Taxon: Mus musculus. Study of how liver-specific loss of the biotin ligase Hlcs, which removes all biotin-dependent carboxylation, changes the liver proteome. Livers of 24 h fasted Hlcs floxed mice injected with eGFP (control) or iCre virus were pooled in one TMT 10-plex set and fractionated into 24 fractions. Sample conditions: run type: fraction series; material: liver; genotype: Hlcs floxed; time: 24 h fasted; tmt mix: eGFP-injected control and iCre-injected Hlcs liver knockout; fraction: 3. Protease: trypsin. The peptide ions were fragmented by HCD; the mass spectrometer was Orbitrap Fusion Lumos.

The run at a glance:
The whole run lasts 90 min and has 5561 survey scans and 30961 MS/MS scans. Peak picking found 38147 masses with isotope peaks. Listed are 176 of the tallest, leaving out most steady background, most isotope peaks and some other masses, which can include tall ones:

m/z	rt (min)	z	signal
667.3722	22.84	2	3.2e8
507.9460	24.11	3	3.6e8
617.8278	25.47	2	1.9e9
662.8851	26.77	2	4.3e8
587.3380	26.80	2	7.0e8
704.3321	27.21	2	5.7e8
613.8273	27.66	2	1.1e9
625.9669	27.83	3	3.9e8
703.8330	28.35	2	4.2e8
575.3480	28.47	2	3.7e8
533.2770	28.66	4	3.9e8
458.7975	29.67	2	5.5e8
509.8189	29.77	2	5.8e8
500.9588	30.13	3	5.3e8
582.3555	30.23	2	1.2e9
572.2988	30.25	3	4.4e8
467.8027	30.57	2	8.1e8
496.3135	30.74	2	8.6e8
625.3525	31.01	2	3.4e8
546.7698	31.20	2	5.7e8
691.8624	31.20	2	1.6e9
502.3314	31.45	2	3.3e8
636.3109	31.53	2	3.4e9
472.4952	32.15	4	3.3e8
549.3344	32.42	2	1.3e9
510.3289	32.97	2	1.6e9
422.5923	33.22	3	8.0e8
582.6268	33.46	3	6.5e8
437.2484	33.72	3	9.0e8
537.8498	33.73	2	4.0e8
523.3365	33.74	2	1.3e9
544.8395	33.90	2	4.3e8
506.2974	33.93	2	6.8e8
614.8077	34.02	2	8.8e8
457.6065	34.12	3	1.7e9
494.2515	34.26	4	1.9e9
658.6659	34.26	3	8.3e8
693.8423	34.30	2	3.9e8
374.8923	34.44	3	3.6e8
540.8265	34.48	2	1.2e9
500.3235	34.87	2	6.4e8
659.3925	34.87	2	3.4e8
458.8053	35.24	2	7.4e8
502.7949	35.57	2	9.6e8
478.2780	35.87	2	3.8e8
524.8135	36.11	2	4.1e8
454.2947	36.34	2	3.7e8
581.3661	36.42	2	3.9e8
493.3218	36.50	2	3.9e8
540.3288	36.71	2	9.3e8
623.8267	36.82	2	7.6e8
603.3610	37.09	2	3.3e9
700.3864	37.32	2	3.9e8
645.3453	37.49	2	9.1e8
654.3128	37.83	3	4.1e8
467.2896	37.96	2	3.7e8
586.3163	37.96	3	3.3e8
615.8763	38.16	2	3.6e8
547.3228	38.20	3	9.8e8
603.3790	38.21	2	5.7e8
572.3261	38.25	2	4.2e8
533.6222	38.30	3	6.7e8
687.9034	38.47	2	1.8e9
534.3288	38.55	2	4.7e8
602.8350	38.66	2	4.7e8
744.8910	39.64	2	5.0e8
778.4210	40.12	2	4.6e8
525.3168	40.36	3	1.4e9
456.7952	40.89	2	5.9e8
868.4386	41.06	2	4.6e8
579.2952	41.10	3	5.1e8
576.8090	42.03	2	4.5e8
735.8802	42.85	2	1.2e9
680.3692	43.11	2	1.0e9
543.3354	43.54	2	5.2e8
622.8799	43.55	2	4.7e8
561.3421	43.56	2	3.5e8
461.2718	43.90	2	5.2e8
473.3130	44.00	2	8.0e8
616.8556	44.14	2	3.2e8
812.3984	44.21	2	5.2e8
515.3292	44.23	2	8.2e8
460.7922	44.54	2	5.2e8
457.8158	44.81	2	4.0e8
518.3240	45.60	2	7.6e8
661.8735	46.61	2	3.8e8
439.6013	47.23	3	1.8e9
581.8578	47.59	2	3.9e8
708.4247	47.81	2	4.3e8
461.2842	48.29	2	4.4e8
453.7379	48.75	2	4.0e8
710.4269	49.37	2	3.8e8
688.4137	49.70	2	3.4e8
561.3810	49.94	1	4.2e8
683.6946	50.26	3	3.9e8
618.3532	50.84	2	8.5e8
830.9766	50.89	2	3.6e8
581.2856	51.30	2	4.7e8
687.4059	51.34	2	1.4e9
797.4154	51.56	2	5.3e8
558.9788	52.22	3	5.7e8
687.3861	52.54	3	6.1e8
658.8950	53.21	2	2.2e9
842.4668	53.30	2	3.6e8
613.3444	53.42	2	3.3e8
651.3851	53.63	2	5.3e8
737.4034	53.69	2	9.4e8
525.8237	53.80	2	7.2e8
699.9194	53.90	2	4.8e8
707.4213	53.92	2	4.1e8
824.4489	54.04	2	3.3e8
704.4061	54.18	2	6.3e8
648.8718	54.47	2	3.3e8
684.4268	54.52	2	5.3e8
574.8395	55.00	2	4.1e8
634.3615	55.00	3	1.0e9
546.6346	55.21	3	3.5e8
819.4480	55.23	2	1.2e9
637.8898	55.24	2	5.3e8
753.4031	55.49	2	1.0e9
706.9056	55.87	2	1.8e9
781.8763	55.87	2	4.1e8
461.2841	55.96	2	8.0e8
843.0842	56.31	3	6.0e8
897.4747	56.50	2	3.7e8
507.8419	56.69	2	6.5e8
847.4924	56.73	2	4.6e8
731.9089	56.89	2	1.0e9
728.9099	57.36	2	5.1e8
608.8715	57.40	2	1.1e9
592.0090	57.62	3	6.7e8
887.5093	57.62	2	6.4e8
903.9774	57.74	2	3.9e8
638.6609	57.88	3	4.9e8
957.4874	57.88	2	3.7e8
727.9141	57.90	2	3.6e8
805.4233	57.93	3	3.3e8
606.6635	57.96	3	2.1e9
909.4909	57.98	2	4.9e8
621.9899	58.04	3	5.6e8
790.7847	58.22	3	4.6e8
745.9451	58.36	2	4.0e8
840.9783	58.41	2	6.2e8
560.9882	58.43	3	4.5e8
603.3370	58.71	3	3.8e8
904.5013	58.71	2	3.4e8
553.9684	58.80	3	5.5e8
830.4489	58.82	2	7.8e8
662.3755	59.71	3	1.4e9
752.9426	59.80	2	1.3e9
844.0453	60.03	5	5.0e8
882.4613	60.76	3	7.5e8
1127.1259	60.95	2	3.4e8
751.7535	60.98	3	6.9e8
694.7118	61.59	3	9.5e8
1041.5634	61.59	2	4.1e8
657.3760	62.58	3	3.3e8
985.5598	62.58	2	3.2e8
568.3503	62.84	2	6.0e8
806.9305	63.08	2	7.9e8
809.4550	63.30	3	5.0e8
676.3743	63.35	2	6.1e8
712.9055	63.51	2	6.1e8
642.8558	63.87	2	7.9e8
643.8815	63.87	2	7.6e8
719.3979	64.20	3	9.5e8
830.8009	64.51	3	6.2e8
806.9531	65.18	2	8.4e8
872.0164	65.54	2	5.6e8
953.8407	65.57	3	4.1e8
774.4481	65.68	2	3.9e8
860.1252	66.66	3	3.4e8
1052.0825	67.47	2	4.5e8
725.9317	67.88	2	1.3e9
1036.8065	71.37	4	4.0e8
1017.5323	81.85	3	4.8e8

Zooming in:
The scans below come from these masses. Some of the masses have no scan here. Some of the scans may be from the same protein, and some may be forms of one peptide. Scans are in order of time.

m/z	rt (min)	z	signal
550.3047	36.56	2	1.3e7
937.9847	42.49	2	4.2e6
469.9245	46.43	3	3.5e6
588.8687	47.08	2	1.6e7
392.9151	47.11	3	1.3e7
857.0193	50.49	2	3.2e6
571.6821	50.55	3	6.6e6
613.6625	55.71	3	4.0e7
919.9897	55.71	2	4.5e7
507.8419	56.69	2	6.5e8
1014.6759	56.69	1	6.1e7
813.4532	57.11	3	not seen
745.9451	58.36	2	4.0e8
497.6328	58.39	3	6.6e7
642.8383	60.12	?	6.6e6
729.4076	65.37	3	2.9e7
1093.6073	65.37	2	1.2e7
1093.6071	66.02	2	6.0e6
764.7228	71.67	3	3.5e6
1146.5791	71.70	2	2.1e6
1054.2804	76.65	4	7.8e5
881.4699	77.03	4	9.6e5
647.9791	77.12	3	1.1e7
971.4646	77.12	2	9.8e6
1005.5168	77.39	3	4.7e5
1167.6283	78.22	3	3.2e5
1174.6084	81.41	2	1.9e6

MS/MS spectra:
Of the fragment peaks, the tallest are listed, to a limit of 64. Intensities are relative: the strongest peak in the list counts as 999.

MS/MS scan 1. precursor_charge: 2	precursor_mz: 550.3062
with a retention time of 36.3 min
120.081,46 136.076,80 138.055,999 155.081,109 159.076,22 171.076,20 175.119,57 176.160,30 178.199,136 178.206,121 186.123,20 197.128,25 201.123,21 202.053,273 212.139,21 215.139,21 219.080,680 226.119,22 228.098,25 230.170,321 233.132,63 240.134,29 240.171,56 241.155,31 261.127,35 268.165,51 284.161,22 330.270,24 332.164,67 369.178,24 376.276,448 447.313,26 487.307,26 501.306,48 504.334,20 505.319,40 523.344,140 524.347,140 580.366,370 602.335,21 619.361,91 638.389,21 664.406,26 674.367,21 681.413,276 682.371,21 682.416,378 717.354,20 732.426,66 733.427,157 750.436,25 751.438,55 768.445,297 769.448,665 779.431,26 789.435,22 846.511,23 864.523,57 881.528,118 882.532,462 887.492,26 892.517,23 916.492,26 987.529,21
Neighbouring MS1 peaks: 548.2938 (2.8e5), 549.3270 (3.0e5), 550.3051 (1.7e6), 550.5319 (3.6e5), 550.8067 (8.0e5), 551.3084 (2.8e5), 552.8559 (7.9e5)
Putative IDs:
* AM[+15.9949]LSTGFK[+229.1629]	firm, 99%
Assigned peaks: 376.276 y1, 523.344 y2, 580.366 y3, 681.413 y4, 768.445 y5, 881.528 y6, 219.080 b2, 332.164 b3, 750.436 y5-H2O, 155.081 b2-CH4SO, 268.165 b3-CH4SO, 120.081 imm. F, 230.170 tag ion

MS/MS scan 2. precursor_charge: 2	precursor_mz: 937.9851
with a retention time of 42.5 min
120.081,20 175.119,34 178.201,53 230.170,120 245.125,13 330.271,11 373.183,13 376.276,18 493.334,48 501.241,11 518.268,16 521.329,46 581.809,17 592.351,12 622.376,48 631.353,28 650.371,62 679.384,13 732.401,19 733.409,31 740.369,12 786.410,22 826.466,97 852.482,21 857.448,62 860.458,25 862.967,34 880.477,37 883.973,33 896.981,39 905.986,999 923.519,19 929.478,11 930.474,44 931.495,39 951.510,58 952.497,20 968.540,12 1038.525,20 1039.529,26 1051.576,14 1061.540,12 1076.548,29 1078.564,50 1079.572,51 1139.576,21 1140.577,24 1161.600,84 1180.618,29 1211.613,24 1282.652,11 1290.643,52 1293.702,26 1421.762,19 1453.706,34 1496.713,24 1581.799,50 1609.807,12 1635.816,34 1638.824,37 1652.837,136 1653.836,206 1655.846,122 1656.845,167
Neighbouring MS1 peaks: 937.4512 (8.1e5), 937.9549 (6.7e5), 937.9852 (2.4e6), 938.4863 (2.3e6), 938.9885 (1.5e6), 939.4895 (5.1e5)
Putative IDs:
* K[+229.1629]YEM[+15.9949]FAQTLQQSR	tentative, 55%
* [+229.1629]-KYEM[+15.9949]FAQTLQQSR	speculative, 35%
The doubt is over which residue is modified.
Assigned peaks for the leading candidate: 175.119 y1, 518.268 y4, 631.353 y5, 732.401 y6, 860.458 y7, 931.495 y8, 1078.564 y9, 521.329 b2, 650.371 b3, 245.125 y2-NH3, 373.183 y3-NH3, 501.241 y4-NH3, 1061.540 y9-NH3, 1161.600 y10-CH4SO, 1290.643 y11-CH4SO, 1453.706 y12-CH4SO, 733.409 b4-CH4SO, 880.477 b5-CH4SO, 951.510 b6-CH4SO, 1079.572 b7-CH4SO, 1180.618 b8-CH4SO, 1293.702 b9-CH4SO, 1421.762 b10-CH4SO, 330.271 a1, 493.334 a2, 622.376 a3, 905.986 precursor-CH4SO++, 929.478 precursor-NH3++, 120.081 imm. F, 230.170 tag ion

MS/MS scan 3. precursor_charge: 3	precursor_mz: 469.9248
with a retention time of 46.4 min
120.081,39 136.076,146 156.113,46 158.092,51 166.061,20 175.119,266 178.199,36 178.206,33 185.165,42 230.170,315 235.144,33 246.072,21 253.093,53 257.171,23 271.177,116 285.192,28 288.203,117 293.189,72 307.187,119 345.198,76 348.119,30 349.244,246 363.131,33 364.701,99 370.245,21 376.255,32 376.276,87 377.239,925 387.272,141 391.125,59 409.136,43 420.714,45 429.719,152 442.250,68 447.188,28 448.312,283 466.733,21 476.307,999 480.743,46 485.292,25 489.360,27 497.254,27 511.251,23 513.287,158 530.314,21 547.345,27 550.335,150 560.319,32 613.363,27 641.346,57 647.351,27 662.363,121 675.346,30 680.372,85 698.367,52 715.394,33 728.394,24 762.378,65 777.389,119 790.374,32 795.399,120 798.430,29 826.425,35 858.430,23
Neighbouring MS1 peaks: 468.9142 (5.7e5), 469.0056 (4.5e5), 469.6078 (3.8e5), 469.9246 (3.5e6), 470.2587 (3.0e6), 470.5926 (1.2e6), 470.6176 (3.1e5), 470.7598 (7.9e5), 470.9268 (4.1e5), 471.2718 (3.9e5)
Putative IDs: none found

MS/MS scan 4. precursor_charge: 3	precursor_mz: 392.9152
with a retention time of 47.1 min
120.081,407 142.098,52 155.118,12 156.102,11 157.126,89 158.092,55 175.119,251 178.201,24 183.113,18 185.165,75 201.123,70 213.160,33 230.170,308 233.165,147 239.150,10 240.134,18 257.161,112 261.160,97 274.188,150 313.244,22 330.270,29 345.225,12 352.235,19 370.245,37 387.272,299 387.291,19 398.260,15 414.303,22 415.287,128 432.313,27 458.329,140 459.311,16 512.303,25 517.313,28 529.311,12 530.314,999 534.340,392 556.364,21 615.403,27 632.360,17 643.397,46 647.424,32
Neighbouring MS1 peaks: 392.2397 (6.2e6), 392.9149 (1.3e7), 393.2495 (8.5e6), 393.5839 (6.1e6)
Putative IDs:
* K[+229.1629]GDIFLVR	good, 90%
* [+229.1629]-KGDIFLVR	speculative, 5%
The doubt is over which residue is modified.
Assigned peaks for the leading candidate: 175.119 y1, 274.188 y2, 387.272 y3, 534.340 y4, 647.424 y5, 415.287 b2, 530.314 b3, 643.397 b4, 158.092 y1-NH3, 257.161 y2-NH3, 370.245 y3-NH3, 517.313 y4-NH3, 398.260 b2-NH3, 512.303 b3-H2O, 330.270 a1, 387.291 a2, 615.403 a4, 185.165 int(LV-CO), 213.160 int(LV), 233.165 int(IF-CO), 261.160 int(IF), 120.081 imm. F, 230.170 tag ion

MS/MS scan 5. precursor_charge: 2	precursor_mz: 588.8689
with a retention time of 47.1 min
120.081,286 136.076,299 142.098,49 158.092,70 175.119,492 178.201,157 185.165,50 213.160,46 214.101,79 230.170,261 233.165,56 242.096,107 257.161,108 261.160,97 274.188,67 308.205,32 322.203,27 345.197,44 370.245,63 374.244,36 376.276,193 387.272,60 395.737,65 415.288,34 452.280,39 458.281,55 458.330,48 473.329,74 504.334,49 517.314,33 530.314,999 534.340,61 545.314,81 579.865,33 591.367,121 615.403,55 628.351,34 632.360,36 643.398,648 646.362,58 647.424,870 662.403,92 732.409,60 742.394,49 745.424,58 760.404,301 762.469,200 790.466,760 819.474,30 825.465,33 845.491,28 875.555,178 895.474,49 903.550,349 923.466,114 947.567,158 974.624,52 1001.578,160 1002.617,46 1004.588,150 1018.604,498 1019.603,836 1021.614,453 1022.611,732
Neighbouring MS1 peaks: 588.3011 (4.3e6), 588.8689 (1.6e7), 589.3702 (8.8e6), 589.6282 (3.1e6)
Same neutral mass as scan 4, at another charge and at about the same time. The peaks in common include that scan's b2, b3, b4, y1, y2, y3, y4 and y5.
Putative IDs:
* K[+229.1629]GDIFLVR	tentative, 50%
* [+229.1629]-KGDIFLVR	tentative, 40%
The doubt is over which residue is modified.
Assigned peaks for the leading candidate: 175.119 y1, 274.188 y2, 387.272 y3, 534.340 y4, 647.424 y5, 819.474 y7, 415.288 b2, 530.314 b3, 643.398 b4, 322.203 b4++, 790.466 b5, 395.737 b5++, 903.550 b6, 452.280 b6++, 1002.617 b7, 158.092 y1-NH3, 257.161 y2-NH3, 370.245 y3-NH3, 517.314 y4-NH3, 745.424 y6-NH3, 615.403 a4, 762.469 a5, 875.555 a6, 974.624 a7, 579.865 precursor-H2O++, 185.165 int(LV-CO), 213.160 int(LV), 233.165 int(IF-CO), 261.160 int(IF), 374.244 int(IFL), 120.081 imm. F, 230.170 tag ion

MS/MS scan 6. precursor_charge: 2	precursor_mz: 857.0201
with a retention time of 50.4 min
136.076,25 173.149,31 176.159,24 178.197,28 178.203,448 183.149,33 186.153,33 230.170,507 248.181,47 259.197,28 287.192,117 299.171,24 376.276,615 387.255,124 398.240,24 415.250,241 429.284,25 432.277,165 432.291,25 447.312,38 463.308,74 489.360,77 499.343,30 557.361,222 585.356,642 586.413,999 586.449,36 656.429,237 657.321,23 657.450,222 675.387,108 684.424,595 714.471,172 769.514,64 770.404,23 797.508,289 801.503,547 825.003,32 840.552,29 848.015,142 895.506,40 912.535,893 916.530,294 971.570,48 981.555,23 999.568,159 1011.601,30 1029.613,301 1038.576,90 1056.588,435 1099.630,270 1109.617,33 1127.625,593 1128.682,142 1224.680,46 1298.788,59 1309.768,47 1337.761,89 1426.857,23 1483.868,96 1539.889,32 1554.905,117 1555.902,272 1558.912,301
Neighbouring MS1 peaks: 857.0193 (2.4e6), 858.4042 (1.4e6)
Putative IDs:
* [+229.1629]-GQK[+42.0106]VLDSGAPIK[+229.1629]	good, 90%
Assigned peaks: 376.276 y1, 489.360 y2, 586.413 y3, 657.450 y4, 714.471 y5, 801.503 y6, 916.530 y7, 1029.613 y8, 1128.682 y9, 1298.788 y10, 1426.857 y11, 287.192 b1, 415.250 b2, 585.356 b3, 684.424 b4, 797.508 b5, 912.535 b6, 999.568 b7, 1056.588 b8, 1127.625 b9, 1224.680 b10, 1337.761 b11, 1011.601 y8-H2O, 895.506 b6-NH3, 981.555 b7-H2O, 1038.576 b8-H2O, 1109.617 b9-H2O, 259.197 a1, 387.255 a2, 557.361 a3, 656.429 a4, 769.514 a5, 971.570 a7, 1099.630 a9, 1309.768 a11, 848.015 precursor-H2O++, 299.171 int(QK[+42.0106]), 398.240 int(QK[+42.0106]V), 230.170 tag ion

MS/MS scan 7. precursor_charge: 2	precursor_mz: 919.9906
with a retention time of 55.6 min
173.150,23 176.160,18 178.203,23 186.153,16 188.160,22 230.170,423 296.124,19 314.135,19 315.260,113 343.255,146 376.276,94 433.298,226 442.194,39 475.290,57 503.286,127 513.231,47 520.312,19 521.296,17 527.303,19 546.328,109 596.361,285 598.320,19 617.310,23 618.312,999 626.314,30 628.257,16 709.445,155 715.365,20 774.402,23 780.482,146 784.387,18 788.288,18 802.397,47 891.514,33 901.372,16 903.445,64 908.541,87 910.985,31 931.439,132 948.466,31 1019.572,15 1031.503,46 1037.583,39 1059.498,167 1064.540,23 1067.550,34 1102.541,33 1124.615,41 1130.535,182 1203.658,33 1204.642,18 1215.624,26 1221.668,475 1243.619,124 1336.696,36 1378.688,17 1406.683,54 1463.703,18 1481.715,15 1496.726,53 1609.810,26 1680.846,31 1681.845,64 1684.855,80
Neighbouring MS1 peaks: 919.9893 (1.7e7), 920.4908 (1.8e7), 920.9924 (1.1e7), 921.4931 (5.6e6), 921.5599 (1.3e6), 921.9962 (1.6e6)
Putative IDs:
* [+229.1629]-LC[+57.0215]DPSEQALYGK[+229.1629]	firm, 99%
Assigned peaks: 376.276 y1, 433.298 y2, 596.361 y3, 709.445 y4, 780.482 y5, 908.541 y6, 1037.583 y7, 1124.615 y8, 1221.668 y9, 1336.696 y10, 1496.726 y11, 343.255 b1, 503.286 b2, 618.312 b3, 715.365 b4, 802.397 b5, 931.439 b6, 1059.498 b7, 1130.535 b8, 1243.619 b9, 1406.683 b10, 1463.703 b11, 891.514 y6-NH3, 1019.572 y7-H2O, 1203.658 y9-H2O, 1204.642 y9-NH3, 784.387 b5-H2O, 315.260 a1, 475.290 a2, 774.402 a5, 903.445 a6, 1031.503 a7, 1102.541 a8, 1215.624 a9, 1378.688 a10, 910.985 precursor-H2O++, 296.124 int(PSE-H2O), 314.135 int(PSE), 442.194 int(PSEQ), 513.231 int(PSEQA), 626.314 int(PSEQAL), 230.170 tag ion

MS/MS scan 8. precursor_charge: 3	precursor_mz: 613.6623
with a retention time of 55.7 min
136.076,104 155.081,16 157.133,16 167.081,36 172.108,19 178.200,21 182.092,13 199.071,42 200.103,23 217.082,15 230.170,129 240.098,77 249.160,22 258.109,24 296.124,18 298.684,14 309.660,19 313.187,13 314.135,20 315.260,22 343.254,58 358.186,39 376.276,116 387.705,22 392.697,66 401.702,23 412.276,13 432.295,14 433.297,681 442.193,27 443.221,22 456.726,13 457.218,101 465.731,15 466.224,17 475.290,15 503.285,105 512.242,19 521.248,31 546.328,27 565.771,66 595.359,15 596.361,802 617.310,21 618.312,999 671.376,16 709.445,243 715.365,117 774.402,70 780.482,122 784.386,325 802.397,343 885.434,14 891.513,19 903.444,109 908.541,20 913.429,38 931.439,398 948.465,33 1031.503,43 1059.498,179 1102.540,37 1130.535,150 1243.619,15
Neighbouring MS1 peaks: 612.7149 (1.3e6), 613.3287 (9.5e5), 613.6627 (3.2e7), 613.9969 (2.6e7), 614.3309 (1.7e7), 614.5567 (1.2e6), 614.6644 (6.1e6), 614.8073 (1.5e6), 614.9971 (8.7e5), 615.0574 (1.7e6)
The same neutral mass as scan 7, at another charge and at about the same time. The peaks in common include scan 7's b8, b9, y1, y2, y3, y4, y5 and y6.
Putative IDs:
* [+229.1629]-LC[+57.0215]DPSEQALYGK[+229.1629]	firm, 99%
Assigned peaks: 376.276 y1, 433.297 y2, 596.361 y3, 298.684 y3++, 709.445 y4, 780.482 y5, 908.541 y6, 343.254 b1, 503.285 b2, 618.312 b3, 715.365 b4, 802.397 b5, 931.439 b6, 1059.498 b7, 1130.535 b8, 1243.619 b9, 891.513 y6-NH3, 784.386 b5-H2O, 913.429 b6-H2O, 315.260 a1, 475.290 a2, 774.402 a5, 903.444 a6, 1031.503 a7, 1102.540 a8, 172.108 int(QA-CO), 199.071 int(SE-H2O), 200.103 int(QA), 217.082 int(SE), 240.098 int(EQ-H2O), 258.109 int(EQ), 296.124 int(PSE-H2O), 313.187 int(QAL), 314.135 int(PSE), 442.193 int(PSEQ), 136.076 imm. Y, 230.170 tag ion

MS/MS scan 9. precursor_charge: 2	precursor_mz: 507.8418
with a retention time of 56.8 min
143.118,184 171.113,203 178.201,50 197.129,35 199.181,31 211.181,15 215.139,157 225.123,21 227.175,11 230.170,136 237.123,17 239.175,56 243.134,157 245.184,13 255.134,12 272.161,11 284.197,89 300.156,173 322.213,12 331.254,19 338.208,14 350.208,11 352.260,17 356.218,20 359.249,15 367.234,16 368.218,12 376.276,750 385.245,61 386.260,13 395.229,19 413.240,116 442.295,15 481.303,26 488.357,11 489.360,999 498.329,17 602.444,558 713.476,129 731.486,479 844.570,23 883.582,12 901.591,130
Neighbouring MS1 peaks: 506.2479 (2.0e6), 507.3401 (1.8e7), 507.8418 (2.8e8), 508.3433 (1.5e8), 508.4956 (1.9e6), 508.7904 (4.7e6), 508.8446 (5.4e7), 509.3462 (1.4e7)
Putative IDs:
* [+42.0106]-TVLGILK[+229.1629]	firm, 98%
Assigned peaks: 376.276 y1, 489.360 y2, 602.444 y3, 243.134 b2, 356.218 b3, 413.240 b4, 359.249 y1-NH3, 225.123 b2-H2O, 338.208 b3-H2O, 395.229 b4-H2O, 215.139 a2, 385.245 a4, 143.118 int(LG-CO), 171.113 int(LG), 199.181 int(IL-CO), 227.175 int(IL), 284.197 int(LGI), 230.170 tag ion

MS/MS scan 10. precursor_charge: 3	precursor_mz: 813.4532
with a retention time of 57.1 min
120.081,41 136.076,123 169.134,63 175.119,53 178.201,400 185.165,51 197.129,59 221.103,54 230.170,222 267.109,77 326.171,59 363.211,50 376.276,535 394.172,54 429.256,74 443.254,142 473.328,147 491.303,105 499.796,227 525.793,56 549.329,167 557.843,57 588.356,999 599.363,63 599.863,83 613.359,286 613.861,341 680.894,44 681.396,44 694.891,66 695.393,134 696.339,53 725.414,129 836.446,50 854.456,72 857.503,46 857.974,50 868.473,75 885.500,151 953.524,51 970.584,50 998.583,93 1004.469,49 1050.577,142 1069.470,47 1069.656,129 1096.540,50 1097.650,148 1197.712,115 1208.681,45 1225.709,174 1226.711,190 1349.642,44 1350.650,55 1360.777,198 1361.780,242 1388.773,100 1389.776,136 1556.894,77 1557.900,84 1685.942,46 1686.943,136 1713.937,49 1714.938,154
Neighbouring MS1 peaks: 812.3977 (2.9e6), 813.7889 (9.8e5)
Putative IDs:
* [+229.1629]-RELQELVQYPVEHPDK[+229.1629]	firm, 99%
Assigned peaks: 376.276 y1, 491.303 y2, 588.356 y3, 725.414 y4, 363.211 y4++, 854.456 y5, 953.524 y6, 1050.577 y7, 525.793 y7++, 885.500 b5, 443.254 b5++, 998.583 b6, 499.796 b6++, 1097.650 b7, 549.329 b7++, 1225.709 b8, 613.359 b8++, 1388.773 b9, 694.891 b9++, 1713.937 b12, 836.446 y5-H2O, 868.473 b5-NH3, 1208.681 b8-NH3, 857.503 a5, 970.584 a6, 1069.656 a7, 1197.712 a8, 1360.777 a9, 1685.942 a12, 169.134 int(PV-CO), 197.129 int(PV), 267.109 int(EH), 326.171 int(PVE), 136.076 imm. Y, 230.170 tag ion, 613.861 b8++ 13C, 1226.711 b8 13C, 1361.780 a9 13C, 1389.776 b9 13C

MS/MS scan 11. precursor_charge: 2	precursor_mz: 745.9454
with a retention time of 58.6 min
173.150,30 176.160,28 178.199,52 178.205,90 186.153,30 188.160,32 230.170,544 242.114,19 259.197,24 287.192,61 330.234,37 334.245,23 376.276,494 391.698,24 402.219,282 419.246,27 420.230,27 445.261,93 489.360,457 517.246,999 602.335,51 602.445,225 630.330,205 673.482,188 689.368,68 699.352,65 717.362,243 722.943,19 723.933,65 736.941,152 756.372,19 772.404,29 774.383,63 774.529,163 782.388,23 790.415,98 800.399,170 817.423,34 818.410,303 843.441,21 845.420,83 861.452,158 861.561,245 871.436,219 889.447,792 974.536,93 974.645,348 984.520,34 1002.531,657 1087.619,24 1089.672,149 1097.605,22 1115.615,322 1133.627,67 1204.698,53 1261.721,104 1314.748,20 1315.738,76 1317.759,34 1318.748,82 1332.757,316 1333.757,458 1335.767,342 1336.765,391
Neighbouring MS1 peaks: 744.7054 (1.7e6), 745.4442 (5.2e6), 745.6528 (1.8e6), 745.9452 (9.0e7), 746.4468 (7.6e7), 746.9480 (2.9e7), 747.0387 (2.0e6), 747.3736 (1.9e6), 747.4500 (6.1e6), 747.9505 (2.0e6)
Putative IDs:
* [+229.1629]-GDDLSTAILK[+229.1629]	firm, 99%
Assigned peaks: 376.276 y1, 489.360 y2, 602.445 y3, 673.482 y4, 774.529 y5, 861.561 y6, 974.645 y7, 1089.672 y8, 1204.698 y9, 287.192 b1, 402.219 b2, 517.246 b3, 630.330 b4, 717.362 b5, 818.410 b6, 889.447 b7, 1002.531 b8, 1115.615 b9, 699.352 b5-H2O, 800.399 b6-H2O, 871.436 b7-H2O, 984.520 b8-H2O, 1097.605 b9-H2O, 259.197 a1, 602.335 a4, 689.368 a5, 790.415 a6, 861.452 a7, 974.536 a8, 1087.619 a9, 736.941 precursor-H2O++, 230.170 tag ion

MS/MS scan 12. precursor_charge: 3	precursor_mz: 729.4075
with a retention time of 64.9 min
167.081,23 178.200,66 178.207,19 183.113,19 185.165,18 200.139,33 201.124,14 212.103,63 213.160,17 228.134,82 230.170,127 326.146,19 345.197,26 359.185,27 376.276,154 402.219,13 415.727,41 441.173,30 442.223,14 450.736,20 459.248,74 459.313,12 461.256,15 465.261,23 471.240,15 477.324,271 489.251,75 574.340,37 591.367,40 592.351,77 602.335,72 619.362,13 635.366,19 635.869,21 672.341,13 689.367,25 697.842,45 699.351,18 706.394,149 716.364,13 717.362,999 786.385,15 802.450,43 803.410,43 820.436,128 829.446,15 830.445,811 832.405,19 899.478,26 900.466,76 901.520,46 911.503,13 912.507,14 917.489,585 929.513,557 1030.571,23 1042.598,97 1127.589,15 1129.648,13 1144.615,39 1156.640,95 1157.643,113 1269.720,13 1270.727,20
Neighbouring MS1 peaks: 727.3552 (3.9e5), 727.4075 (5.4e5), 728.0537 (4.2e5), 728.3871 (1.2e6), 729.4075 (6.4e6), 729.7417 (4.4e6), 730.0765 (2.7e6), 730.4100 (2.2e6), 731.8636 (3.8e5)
Putative IDs:
* [+229.1629]-DGSIDLVINLPNNN[+0.9840]TK[+229.1629]	fair, 70%
* [+229.1629]-DGSIDLVINLPNN[+0.9840]NTK[+229.1629]	speculative, 30%
The doubt is over which residue is modified.
Assigned peaks for the leading candidate: 376.276 y1, 477.324 y2, 592.351 y3, 706.394 y4, 820.436 y5, 917.489 y6, 459.248 y6++, 1030.571 y7, 1144.615 y8, 345.197 b1, 402.219 b2, 489.251 b3, 602.335 b4, 717.362 b5, 830.445 b6, 929.513 b7, 1042.598 b8, 1156.640 b9, 1269.720 b10, 459.313 y2-H2O, 574.340 y3-H2O, 689.367 y4-NH3, 803.410 y5-NH3, 899.478 y6-H2O, 900.466 y6-NH3, 450.736 y6-NH3++, 1127.589 y8-NH3, 912.507 y15-H2O++, 471.240 b3-H2O, 699.351 b5-H2O, 911.503 b7-H2O, 461.256 a3, 802.450 a6, 901.520 a7, 183.113 int(SI-H2O), 185.165 int(LV-CO), 200.139 int(IN-CO), 201.124 int(SI), 212.103 int(PN), 213.160 int(LV), 228.134 int(IN), 326.146 int(PNN), 441.173 int(PNNN[+0.9840]), 230.170 tag ion, 1157.643 b9 13C, 1270.727 b10 13C

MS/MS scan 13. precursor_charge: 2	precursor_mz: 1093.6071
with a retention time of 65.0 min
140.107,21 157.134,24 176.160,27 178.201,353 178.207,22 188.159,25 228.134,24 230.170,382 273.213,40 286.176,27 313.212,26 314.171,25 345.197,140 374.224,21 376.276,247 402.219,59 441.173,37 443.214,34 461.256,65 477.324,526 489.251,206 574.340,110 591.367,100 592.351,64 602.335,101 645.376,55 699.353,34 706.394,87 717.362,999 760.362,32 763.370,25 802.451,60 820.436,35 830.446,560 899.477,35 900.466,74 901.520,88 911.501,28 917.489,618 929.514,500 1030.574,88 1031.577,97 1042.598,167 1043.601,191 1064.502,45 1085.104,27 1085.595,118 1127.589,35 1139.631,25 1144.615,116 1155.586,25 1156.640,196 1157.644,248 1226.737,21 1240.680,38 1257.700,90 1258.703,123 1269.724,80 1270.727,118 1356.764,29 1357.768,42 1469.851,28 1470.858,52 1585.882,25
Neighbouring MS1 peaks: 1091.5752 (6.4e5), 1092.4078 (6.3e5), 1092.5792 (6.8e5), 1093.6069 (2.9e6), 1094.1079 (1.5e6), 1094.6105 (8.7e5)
Putative IDs:
* [+229.1629]-DGSIDLVINLPNNN[+0.9840]TK[+229.1629]	fair, 75%
* [+229.1629]-DGSIDLVINLPNN[+0.9840]NTK[+229.1629]	speculative, 20%
The doubt is over which residue is modified.
Assigned peaks for the leading candidate: 376.276 y1, 477.324 y2, 592.351 y3, 706.394 y4, 820.436 y5, 917.489 y6, 1030.574 y7, 1144.615 y8, 1257.700 y9, 1356.764 y10, 1469.851 y11, 345.197 b1, 402.219 b2, 489.251 b3, 602.335 b4, 717.362 b5, 830.446 b6, 929.514 b7, 1042.598 b8, 1156.640 b9, 1269.724 b10, 574.340 y3-H2O, 899.477 y6-H2O, 900.466 y6-NH3, 1127.589 y8-NH3, 1240.680 y9-NH3, 699.353 b5-H2O, 911.501 b7-H2O, 374.224 a2, 461.256 a3, 802.451 a6, 901.520 a7, 228.134 int(IN), 441.173 int(PNNN[+0.9840]), 230.170 tag ion, 1031.577 y7 13C, 1043.601 b8 13C, 1157.644 b9 13C, 1258.703 y9 13C, 1270.727 b10 13C, 1357.768 y10 13C

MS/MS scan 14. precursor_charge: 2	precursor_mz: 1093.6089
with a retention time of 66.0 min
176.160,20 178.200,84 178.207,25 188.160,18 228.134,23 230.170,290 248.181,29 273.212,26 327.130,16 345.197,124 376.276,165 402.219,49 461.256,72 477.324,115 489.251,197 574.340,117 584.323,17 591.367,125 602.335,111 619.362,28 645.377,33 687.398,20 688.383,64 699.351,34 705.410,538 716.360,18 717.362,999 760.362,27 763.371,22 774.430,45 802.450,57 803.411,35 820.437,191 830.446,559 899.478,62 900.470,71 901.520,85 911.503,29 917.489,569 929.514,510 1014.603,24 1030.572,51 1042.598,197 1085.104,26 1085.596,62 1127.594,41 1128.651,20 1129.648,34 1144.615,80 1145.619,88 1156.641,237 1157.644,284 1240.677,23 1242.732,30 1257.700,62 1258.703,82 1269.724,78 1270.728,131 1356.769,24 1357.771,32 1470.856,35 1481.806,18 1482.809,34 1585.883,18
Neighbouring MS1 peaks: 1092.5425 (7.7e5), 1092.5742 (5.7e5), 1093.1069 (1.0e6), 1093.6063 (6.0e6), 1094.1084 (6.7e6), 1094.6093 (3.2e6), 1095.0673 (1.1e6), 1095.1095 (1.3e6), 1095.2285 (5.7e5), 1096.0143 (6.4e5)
Putative IDs:
* [+229.1629]-DGSIDLVINLPN[+0.9840]NNTK[+229.1629]	firm, 99%
Assigned peaks: 376.276 y1, 477.324 y2, 591.367 y3, 705.410 y4, 820.437 y5, 917.489 y6, 1030.572 y7, 1144.615 y8, 1257.700 y9, 1356.769 y10, 345.197 b1, 402.219 b2, 489.251 b3, 602.335 b4, 717.362 b5, 830.446 b6, 929.514 b7, 1042.598 b8, 1156.641 b9, 1269.724 b10, 1481.806 b12, 574.340 y3-NH3, 687.398 y4-H2O, 688.383 y4-NH3, 803.411 y5-NH3, 899.478 y6-H2O, 900.470 y6-NH3, 1127.594 y8-NH3, 1240.677 y9-NH3, 584.323 b4-H2O, 699.351 b5-H2O, 911.503 b7-H2O, 461.256 a3, 802.450 a6, 901.520 a7, 1014.603 a8, 1128.651 a9, 1085.104 precursor-NH3++, 228.134 int(IN), 327.130 int(PN[+0.9840]N), 230.170 tag ion, 1085.596 precursor-NH3++ 13C, 1145.619 y8 13C, 1157.644 b9 13C, 1258.703 y9 13C, 1357.771 y10 13C

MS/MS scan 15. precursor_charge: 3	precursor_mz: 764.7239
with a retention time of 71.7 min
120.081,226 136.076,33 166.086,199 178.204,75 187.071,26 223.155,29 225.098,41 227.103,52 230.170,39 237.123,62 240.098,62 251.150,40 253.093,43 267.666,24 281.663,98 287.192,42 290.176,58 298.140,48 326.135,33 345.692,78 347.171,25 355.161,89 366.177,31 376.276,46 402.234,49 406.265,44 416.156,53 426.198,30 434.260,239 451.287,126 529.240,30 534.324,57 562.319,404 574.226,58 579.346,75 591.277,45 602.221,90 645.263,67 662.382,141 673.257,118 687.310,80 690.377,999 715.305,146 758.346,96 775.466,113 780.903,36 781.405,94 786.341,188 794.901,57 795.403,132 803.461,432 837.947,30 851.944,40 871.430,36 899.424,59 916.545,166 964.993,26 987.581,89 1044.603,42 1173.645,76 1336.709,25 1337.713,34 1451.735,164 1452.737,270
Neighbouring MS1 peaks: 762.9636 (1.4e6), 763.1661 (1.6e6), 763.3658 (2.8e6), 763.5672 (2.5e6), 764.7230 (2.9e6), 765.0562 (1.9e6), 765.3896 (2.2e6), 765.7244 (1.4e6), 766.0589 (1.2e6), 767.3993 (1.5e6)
Putative IDs:
* [+229.1629]-GFQQILAGEYDHLPEQAF	firm, 99%
Assigned peaks: 166.086 y1, 237.123 y2, 591.277 y5, 287.192 b1, 434.260 b2, 562.319 b3, 690.377 b4, 803.461 b5, 916.545 b6, 987.581 b7, 1044.603 b8, 1173.645 b9, 1336.709 b10, 1451.735 b11, 794.901 b12++, 347.171 y3-H2O, 406.265 a2, 534.324 a3, 662.382 a4, 775.466 a5, 187.071 int(GE), 223.155 int(HL-CO), 225.098 int(DH-CO), 227.103 int(PE), 251.150 int(HL), 253.093 int(DH), 355.161 int(PEQ), 366.177 int(DHL), 416.156 int(YDH), 426.198 int(PEQA), 529.240 int(YDHL), 120.081 imm. F, 136.076 imm. Y, 230.170 tag ion, 1337.713 b10 13C, 1452.737 b11 13C

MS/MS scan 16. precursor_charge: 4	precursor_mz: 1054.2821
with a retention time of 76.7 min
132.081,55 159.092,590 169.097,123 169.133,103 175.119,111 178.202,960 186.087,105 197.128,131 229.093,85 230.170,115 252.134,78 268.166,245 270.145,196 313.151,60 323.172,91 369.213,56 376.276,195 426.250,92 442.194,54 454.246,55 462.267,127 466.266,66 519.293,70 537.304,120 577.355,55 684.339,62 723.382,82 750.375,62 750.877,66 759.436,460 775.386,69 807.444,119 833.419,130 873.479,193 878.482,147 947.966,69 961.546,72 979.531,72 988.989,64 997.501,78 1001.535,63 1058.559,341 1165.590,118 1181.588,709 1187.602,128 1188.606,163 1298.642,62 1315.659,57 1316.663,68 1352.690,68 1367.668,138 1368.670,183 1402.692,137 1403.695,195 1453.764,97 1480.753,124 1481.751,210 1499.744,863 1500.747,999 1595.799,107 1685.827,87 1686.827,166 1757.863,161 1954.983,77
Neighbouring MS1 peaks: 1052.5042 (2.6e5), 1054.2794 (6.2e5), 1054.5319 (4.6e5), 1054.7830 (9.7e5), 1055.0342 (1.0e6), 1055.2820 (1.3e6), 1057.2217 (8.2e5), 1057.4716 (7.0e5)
Putative IDs: unassigned

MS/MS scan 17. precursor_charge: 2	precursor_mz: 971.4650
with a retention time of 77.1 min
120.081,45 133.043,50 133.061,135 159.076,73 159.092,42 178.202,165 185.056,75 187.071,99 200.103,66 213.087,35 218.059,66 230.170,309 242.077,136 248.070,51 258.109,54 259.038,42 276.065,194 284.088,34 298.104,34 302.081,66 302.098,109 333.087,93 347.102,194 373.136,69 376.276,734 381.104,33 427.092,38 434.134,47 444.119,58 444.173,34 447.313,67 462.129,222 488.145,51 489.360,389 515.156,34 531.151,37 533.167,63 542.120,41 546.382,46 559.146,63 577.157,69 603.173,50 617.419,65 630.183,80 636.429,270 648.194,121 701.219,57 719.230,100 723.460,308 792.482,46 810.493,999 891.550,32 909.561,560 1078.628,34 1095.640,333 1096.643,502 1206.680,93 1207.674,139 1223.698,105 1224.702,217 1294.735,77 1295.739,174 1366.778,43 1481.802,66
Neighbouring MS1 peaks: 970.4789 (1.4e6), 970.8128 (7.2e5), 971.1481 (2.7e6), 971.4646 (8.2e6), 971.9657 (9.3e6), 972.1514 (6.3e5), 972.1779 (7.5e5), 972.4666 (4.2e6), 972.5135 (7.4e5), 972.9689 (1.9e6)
Putative IDs:
* DC[+57.0215]GEDAAQWVSSFLK[+229.1629]	firm, 99%
Assigned peaks: 376.276 y1, 489.360 y2, 636.429 y3, 723.460 y4, 810.493 y5, 909.561 y6, 1095.640 y7, 1223.698 y8, 1294.735 y9, 276.065 b2, 333.087 b3, 462.129 b4, 577.157 b5, 648.194 b6, 719.230 b7, 792.482 y5-H2O, 891.550 y6-H2O, 1206.680 y8-NH3, 444.119 b4-H2O, 559.146 b5-H2O, 630.183 b6-H2O, 701.219 b7-H2O, 248.070 a2, 434.134 a4, 159.076 int(GE-CO), 187.071 int(GE), 200.103 int(AQ), 218.059 int(C[+57.0215]G), 258.109 int(DAA), 284.088 int(GED-H2O), 302.098 int(GED), 347.102 int(C[+57.0215]GE), 373.136 int(GEDA), 120.081 imm. F, 133.043 imm. C(cam), 159.092 imm. W, 230.170 tag ion, 1207.674 y8-NH3 13C

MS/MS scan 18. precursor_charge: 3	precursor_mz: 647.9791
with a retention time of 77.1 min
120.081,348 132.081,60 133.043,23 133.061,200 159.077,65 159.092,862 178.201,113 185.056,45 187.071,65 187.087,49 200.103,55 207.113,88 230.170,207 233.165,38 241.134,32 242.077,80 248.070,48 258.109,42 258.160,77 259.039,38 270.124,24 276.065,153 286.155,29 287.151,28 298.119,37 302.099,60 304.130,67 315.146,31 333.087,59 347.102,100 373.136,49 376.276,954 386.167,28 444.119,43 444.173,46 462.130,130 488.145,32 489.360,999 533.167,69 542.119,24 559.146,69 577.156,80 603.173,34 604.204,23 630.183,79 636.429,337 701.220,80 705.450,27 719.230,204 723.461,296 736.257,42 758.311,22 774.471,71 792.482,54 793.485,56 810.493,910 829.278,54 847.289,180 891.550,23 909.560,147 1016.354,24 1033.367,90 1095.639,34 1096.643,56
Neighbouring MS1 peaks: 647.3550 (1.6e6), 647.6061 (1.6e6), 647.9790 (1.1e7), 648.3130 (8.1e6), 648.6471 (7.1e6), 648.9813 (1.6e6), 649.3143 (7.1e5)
Same neutral mass as scan 17, in a different charge state and at about the same time. Shared peaks include scan 17's b7, y1, y2, y3, y4, y5, y6 and y7.
Putative IDs:
* DC[+57.0215]GEDAAQWVSSFLK[+229.1629]	firm, 99%
Assigned peaks: 376.276 y1, 489.360 y2, 636.429 y3, 723.461 y4, 810.493 y5, 909.560 y6, 1095.639 y7, 276.065 b2, 333.087 b3, 462.130 b4, 577.156 b5, 719.230 b7, 847.289 b8, 1033.367 b9, 705.450 y4-H2O, 792.482 y5-H2O, 891.550 y6-H2O, 444.119 b4-H2O, 559.146 b5-H2O, 630.183 b6-H2O, 701.220 b7-H2O, 829.278 b8-H2O, 248.070 a2, 159.077 int(GE-CO), 187.071 int(GE), 200.103 int(AQ), 258.109 int(DAA), 258.160 int(WV-CO), 286.155 int(WV), 287.151 int(QW-CO), 302.099 int(GED), 315.146 int(QW), 347.102 int(C[+57.0215]GE), 373.136 int(GEDA), 386.167 int(DAAQ), 120.081 imm. F, 133.043 imm. C(cam), 159.092 imm. W, 230.170 tag ion, 793.485 y5-H2O 13C

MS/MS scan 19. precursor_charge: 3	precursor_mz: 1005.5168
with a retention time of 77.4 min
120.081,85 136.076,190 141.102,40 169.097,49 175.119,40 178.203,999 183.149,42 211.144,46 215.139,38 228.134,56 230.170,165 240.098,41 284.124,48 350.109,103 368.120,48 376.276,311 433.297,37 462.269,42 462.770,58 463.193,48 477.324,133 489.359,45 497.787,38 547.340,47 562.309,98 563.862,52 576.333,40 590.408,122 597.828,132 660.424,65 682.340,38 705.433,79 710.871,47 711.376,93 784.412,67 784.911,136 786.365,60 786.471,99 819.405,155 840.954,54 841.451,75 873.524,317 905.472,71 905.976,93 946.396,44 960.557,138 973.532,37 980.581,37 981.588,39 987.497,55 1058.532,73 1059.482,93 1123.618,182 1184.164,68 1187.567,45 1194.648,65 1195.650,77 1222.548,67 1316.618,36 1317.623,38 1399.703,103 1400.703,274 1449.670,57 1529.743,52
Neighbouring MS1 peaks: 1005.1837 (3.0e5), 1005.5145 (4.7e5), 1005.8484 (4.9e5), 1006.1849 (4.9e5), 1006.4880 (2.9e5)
Putative IDs:
* [+229.1629]-QFAPIHAEAPEFIEMSVEQEILVTG	good, 90%
Assigned peaks: 576.333 b3, 786.471 b5, 462.269 b6++, 497.787 b7++, 1123.618 b8, 562.309 b8++, 1194.648 b9, 597.828 b9++, 710.871 b11++, 784.412 b12++, 840.954 b13++, 905.472 b14++, 1317.623 y12-NH3, 120.081 imm. F, 230.170 tag ion, 841.451 b13++ 13C, 905.976 b14++ 13C, 1195.650 b9 13C

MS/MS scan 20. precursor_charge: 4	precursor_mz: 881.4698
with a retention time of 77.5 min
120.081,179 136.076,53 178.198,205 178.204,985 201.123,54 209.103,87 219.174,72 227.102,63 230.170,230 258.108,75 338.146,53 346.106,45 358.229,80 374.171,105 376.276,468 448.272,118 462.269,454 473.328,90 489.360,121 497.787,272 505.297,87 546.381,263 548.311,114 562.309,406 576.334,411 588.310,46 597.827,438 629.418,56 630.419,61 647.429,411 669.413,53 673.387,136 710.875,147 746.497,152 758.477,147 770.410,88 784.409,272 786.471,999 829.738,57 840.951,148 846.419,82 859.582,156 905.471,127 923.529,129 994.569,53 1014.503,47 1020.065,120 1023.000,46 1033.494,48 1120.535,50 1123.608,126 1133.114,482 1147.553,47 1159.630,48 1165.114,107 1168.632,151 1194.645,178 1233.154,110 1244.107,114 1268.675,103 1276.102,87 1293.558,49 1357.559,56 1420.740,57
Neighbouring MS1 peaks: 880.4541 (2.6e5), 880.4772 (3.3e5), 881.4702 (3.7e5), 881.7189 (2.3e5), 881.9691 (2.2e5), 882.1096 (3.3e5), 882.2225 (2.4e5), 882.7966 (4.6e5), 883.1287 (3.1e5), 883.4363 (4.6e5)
Putative IDs: no reliable match

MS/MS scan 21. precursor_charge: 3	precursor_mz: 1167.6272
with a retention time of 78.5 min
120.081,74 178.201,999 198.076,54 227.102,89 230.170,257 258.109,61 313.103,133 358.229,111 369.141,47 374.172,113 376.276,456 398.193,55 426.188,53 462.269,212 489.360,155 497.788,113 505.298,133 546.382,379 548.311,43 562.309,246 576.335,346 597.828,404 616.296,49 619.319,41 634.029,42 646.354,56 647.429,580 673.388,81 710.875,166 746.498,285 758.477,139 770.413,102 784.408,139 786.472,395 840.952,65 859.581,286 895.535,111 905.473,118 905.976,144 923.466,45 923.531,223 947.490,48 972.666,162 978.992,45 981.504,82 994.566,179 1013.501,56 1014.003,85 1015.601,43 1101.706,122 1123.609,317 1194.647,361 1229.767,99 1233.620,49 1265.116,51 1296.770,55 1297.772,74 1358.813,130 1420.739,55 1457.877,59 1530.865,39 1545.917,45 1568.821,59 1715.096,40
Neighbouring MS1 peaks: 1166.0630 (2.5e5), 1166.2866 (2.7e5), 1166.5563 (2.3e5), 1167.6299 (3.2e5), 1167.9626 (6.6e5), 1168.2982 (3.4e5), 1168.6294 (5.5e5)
Compared with scan 19, this peptide measures about 486.33 Da heavier. Recurring here: that scan's b8, b8++, b9, b9++, b11++, b12++, b13++ and b14++.
Putative IDs:
* [+229.1629]-QFAPIHAEAPEFIEM[+15.9949]SVEQEILVTGIK[+229.1629]	firm, 99%
Assigned peaks: 376.276 y1, 489.360 y2, 546.382 y3, 647.429 y4, 746.498 y5, 859.581 y6, 972.666 y7, 1101.706 y8, 1229.767 y9, 1358.813 y10, 1457.877 y11, 358.229 b1, 505.298 b2, 576.335 b3, 673.388 b4, 786.472 b5, 923.531 b6, 462.269 b6++, 994.566 b7, 497.788 b7++, 1123.609 b8, 562.309 b8++, 1194.647 b9, 597.828 b9++, 646.354 b10++, 1420.739 b11, 710.875 b11++, 784.408 b12++, 840.952 b13++, 905.473 b14++, 978.992 b15++, 1265.116 b20++, 1013.501 b16-H2O++, 1014.003 b16-NH3++, 758.477 a5, 895.535 a6, 227.102 int(PE), 258.109 int(EQ), 374.172 int(PEF), 616.296 int(PEFIE), 619.319 int(PIHAEA), 120.081 imm. F, 230.170 tag ion, 905.976 b14++ 13C

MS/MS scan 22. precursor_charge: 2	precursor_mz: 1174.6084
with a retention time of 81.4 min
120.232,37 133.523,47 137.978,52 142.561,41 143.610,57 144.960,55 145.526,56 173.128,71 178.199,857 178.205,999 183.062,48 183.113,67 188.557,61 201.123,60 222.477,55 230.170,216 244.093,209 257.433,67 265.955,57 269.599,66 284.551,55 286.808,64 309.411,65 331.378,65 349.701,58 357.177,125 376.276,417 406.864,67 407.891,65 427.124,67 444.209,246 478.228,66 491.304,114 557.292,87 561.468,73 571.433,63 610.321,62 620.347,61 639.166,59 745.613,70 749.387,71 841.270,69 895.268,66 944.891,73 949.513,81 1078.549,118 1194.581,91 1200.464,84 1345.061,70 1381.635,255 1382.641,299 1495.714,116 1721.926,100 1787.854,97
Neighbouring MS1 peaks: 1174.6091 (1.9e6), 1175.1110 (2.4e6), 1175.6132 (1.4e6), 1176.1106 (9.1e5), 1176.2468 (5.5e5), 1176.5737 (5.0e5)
Putative IDs:
* SLQDIIAILGMDELSEEDK[+229.1629]	firm, 99%
Assigned peaks: 376.276 y1, 491.304 y2, 620.347 y3, 749.387 y4, 949.513 y6, 1078.549 y7, 1381.635 y10, 201.123 b2, 444.209 b4, 557.292 b5, 183.113 b2-H2O, 173.128 a2, 357.177 int(LQD), 230.170 tag ion, 1382.641 y10 13C

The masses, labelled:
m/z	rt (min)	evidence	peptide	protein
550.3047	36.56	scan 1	AM[+15.9949]LSTGFK[+229.1629]	Cps1 (or a close relative)
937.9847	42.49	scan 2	K[+229.1629]YEM[+15.9949]FAQTLQQSR (site uncertain)	Vcp
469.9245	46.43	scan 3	unknown	-
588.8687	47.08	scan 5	K[+229.1629]GDIFLVR (site uncertain)	Vcp
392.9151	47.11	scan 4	K[+229.1629]GDIFLVR (site uncertain)	Vcp
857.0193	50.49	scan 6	[+229.1629]-GQK[+42.0106]VLDSGAPIK[+229.1629]	Atp5f1b
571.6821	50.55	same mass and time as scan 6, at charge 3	[+229.1629]-GQK[+42.0106]VLDSGAPIK[+229.1629]	Atp5f1b
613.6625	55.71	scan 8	[+229.1629]-LC[+57.0215]DPSEQALYGK[+229.1629]	Mtarc1
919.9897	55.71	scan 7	[+229.1629]-LC[+57.0215]DPSEQALYGK[+229.1629]	Mtarc1
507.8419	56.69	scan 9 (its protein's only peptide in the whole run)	[+42.0106]-TVLGILK[+229.1629]	Wdr83os (rests on one peptide)
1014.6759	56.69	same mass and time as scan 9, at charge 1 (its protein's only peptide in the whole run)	[+42.0106]-TVLGILK[+229.1629]	Wdr83os (rests on one peptide)
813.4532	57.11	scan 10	[+229.1629]-RELQELVQYPVEHPDK[+229.1629]	Vcp
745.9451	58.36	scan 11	[+229.1629]-GDDLSTAILK[+229.1629]	Vcp
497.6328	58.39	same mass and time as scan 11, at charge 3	[+229.1629]-GDDLSTAILK[+229.1629]	Vcp
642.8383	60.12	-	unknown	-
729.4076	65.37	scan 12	[+229.1629]-DGSIDLVINLPNNN[+0.9840]TK[+229.1629] (site uncertain)	Cps1
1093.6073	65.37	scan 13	[+229.1629]-DGSIDLVINLPNNN[+0.9840]TK[+229.1629] (site uncertain)	Cps1
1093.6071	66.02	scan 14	[+229.1629]-DGSIDLVINLPN[+0.9840]NNTK[+229.1629]	Cps1
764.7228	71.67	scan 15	[+229.1629]-GFQQILAGEYDHLPEQAF	Atp5f1b
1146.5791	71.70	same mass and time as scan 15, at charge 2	[+229.1629]-GFQQILAGEYDHLPEQAF	Atp5f1b
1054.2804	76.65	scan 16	unknown	-
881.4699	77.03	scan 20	unknown	-
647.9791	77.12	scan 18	DC[+57.0215]GEDAAQWVSSFLK[+229.1629]	Mtarc1
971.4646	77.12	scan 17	DC[+57.0215]GEDAAQWVSSFLK[+229.1629]	Mtarc1
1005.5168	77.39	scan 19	[+229.1629]-QFAPIHAEAPEFIEMSVEQEILVTG	Atp5f1b
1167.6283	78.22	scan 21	[+229.1629]-QFAPIHAEAPEFIEM[+15.9949]SVEQEILVTGIK[+229.1629]	Atp5f1b
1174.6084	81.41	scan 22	SLQDIIAILGMDELSEEDK[+229.1629]	Atp5f1b

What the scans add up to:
- Scans 1, 12, 13 and 14: 2 peptides of Carbamoyl-phosphate synthase [ammonia], mitochondrial (Cps1, Q8C196). These scans cover residues 1349-1356 and 1429-1444 of its 1500 residues. 1 of the peptides could also come from a close relative.
- Scans 2, 4, 5, 10 and 11: 4 peptides of Transitional endoplasmic reticulum ATPase (Vcp, Q01853). These scans cover residues 9-18, 148-155, 487-502 and 754-766 of its 806 residues.
- Scans 6, 15, 19, 21 and 22: 5 peptides of ATP synthase F(1) complex catalytic subunit beta, mitochondrial (Atp5f1b, P56480). These scans cover residues 122-133, 162-188, 433-451 and 490-507 of its 529 residues.
- Scans 7, 8, 17 and 18: 2 peptides of Mitochondrial amidoxime-reducing component 1 (Mtarc1, Q9CW42). These scans cover residues 163-177 and 302-313 of its 340 residues.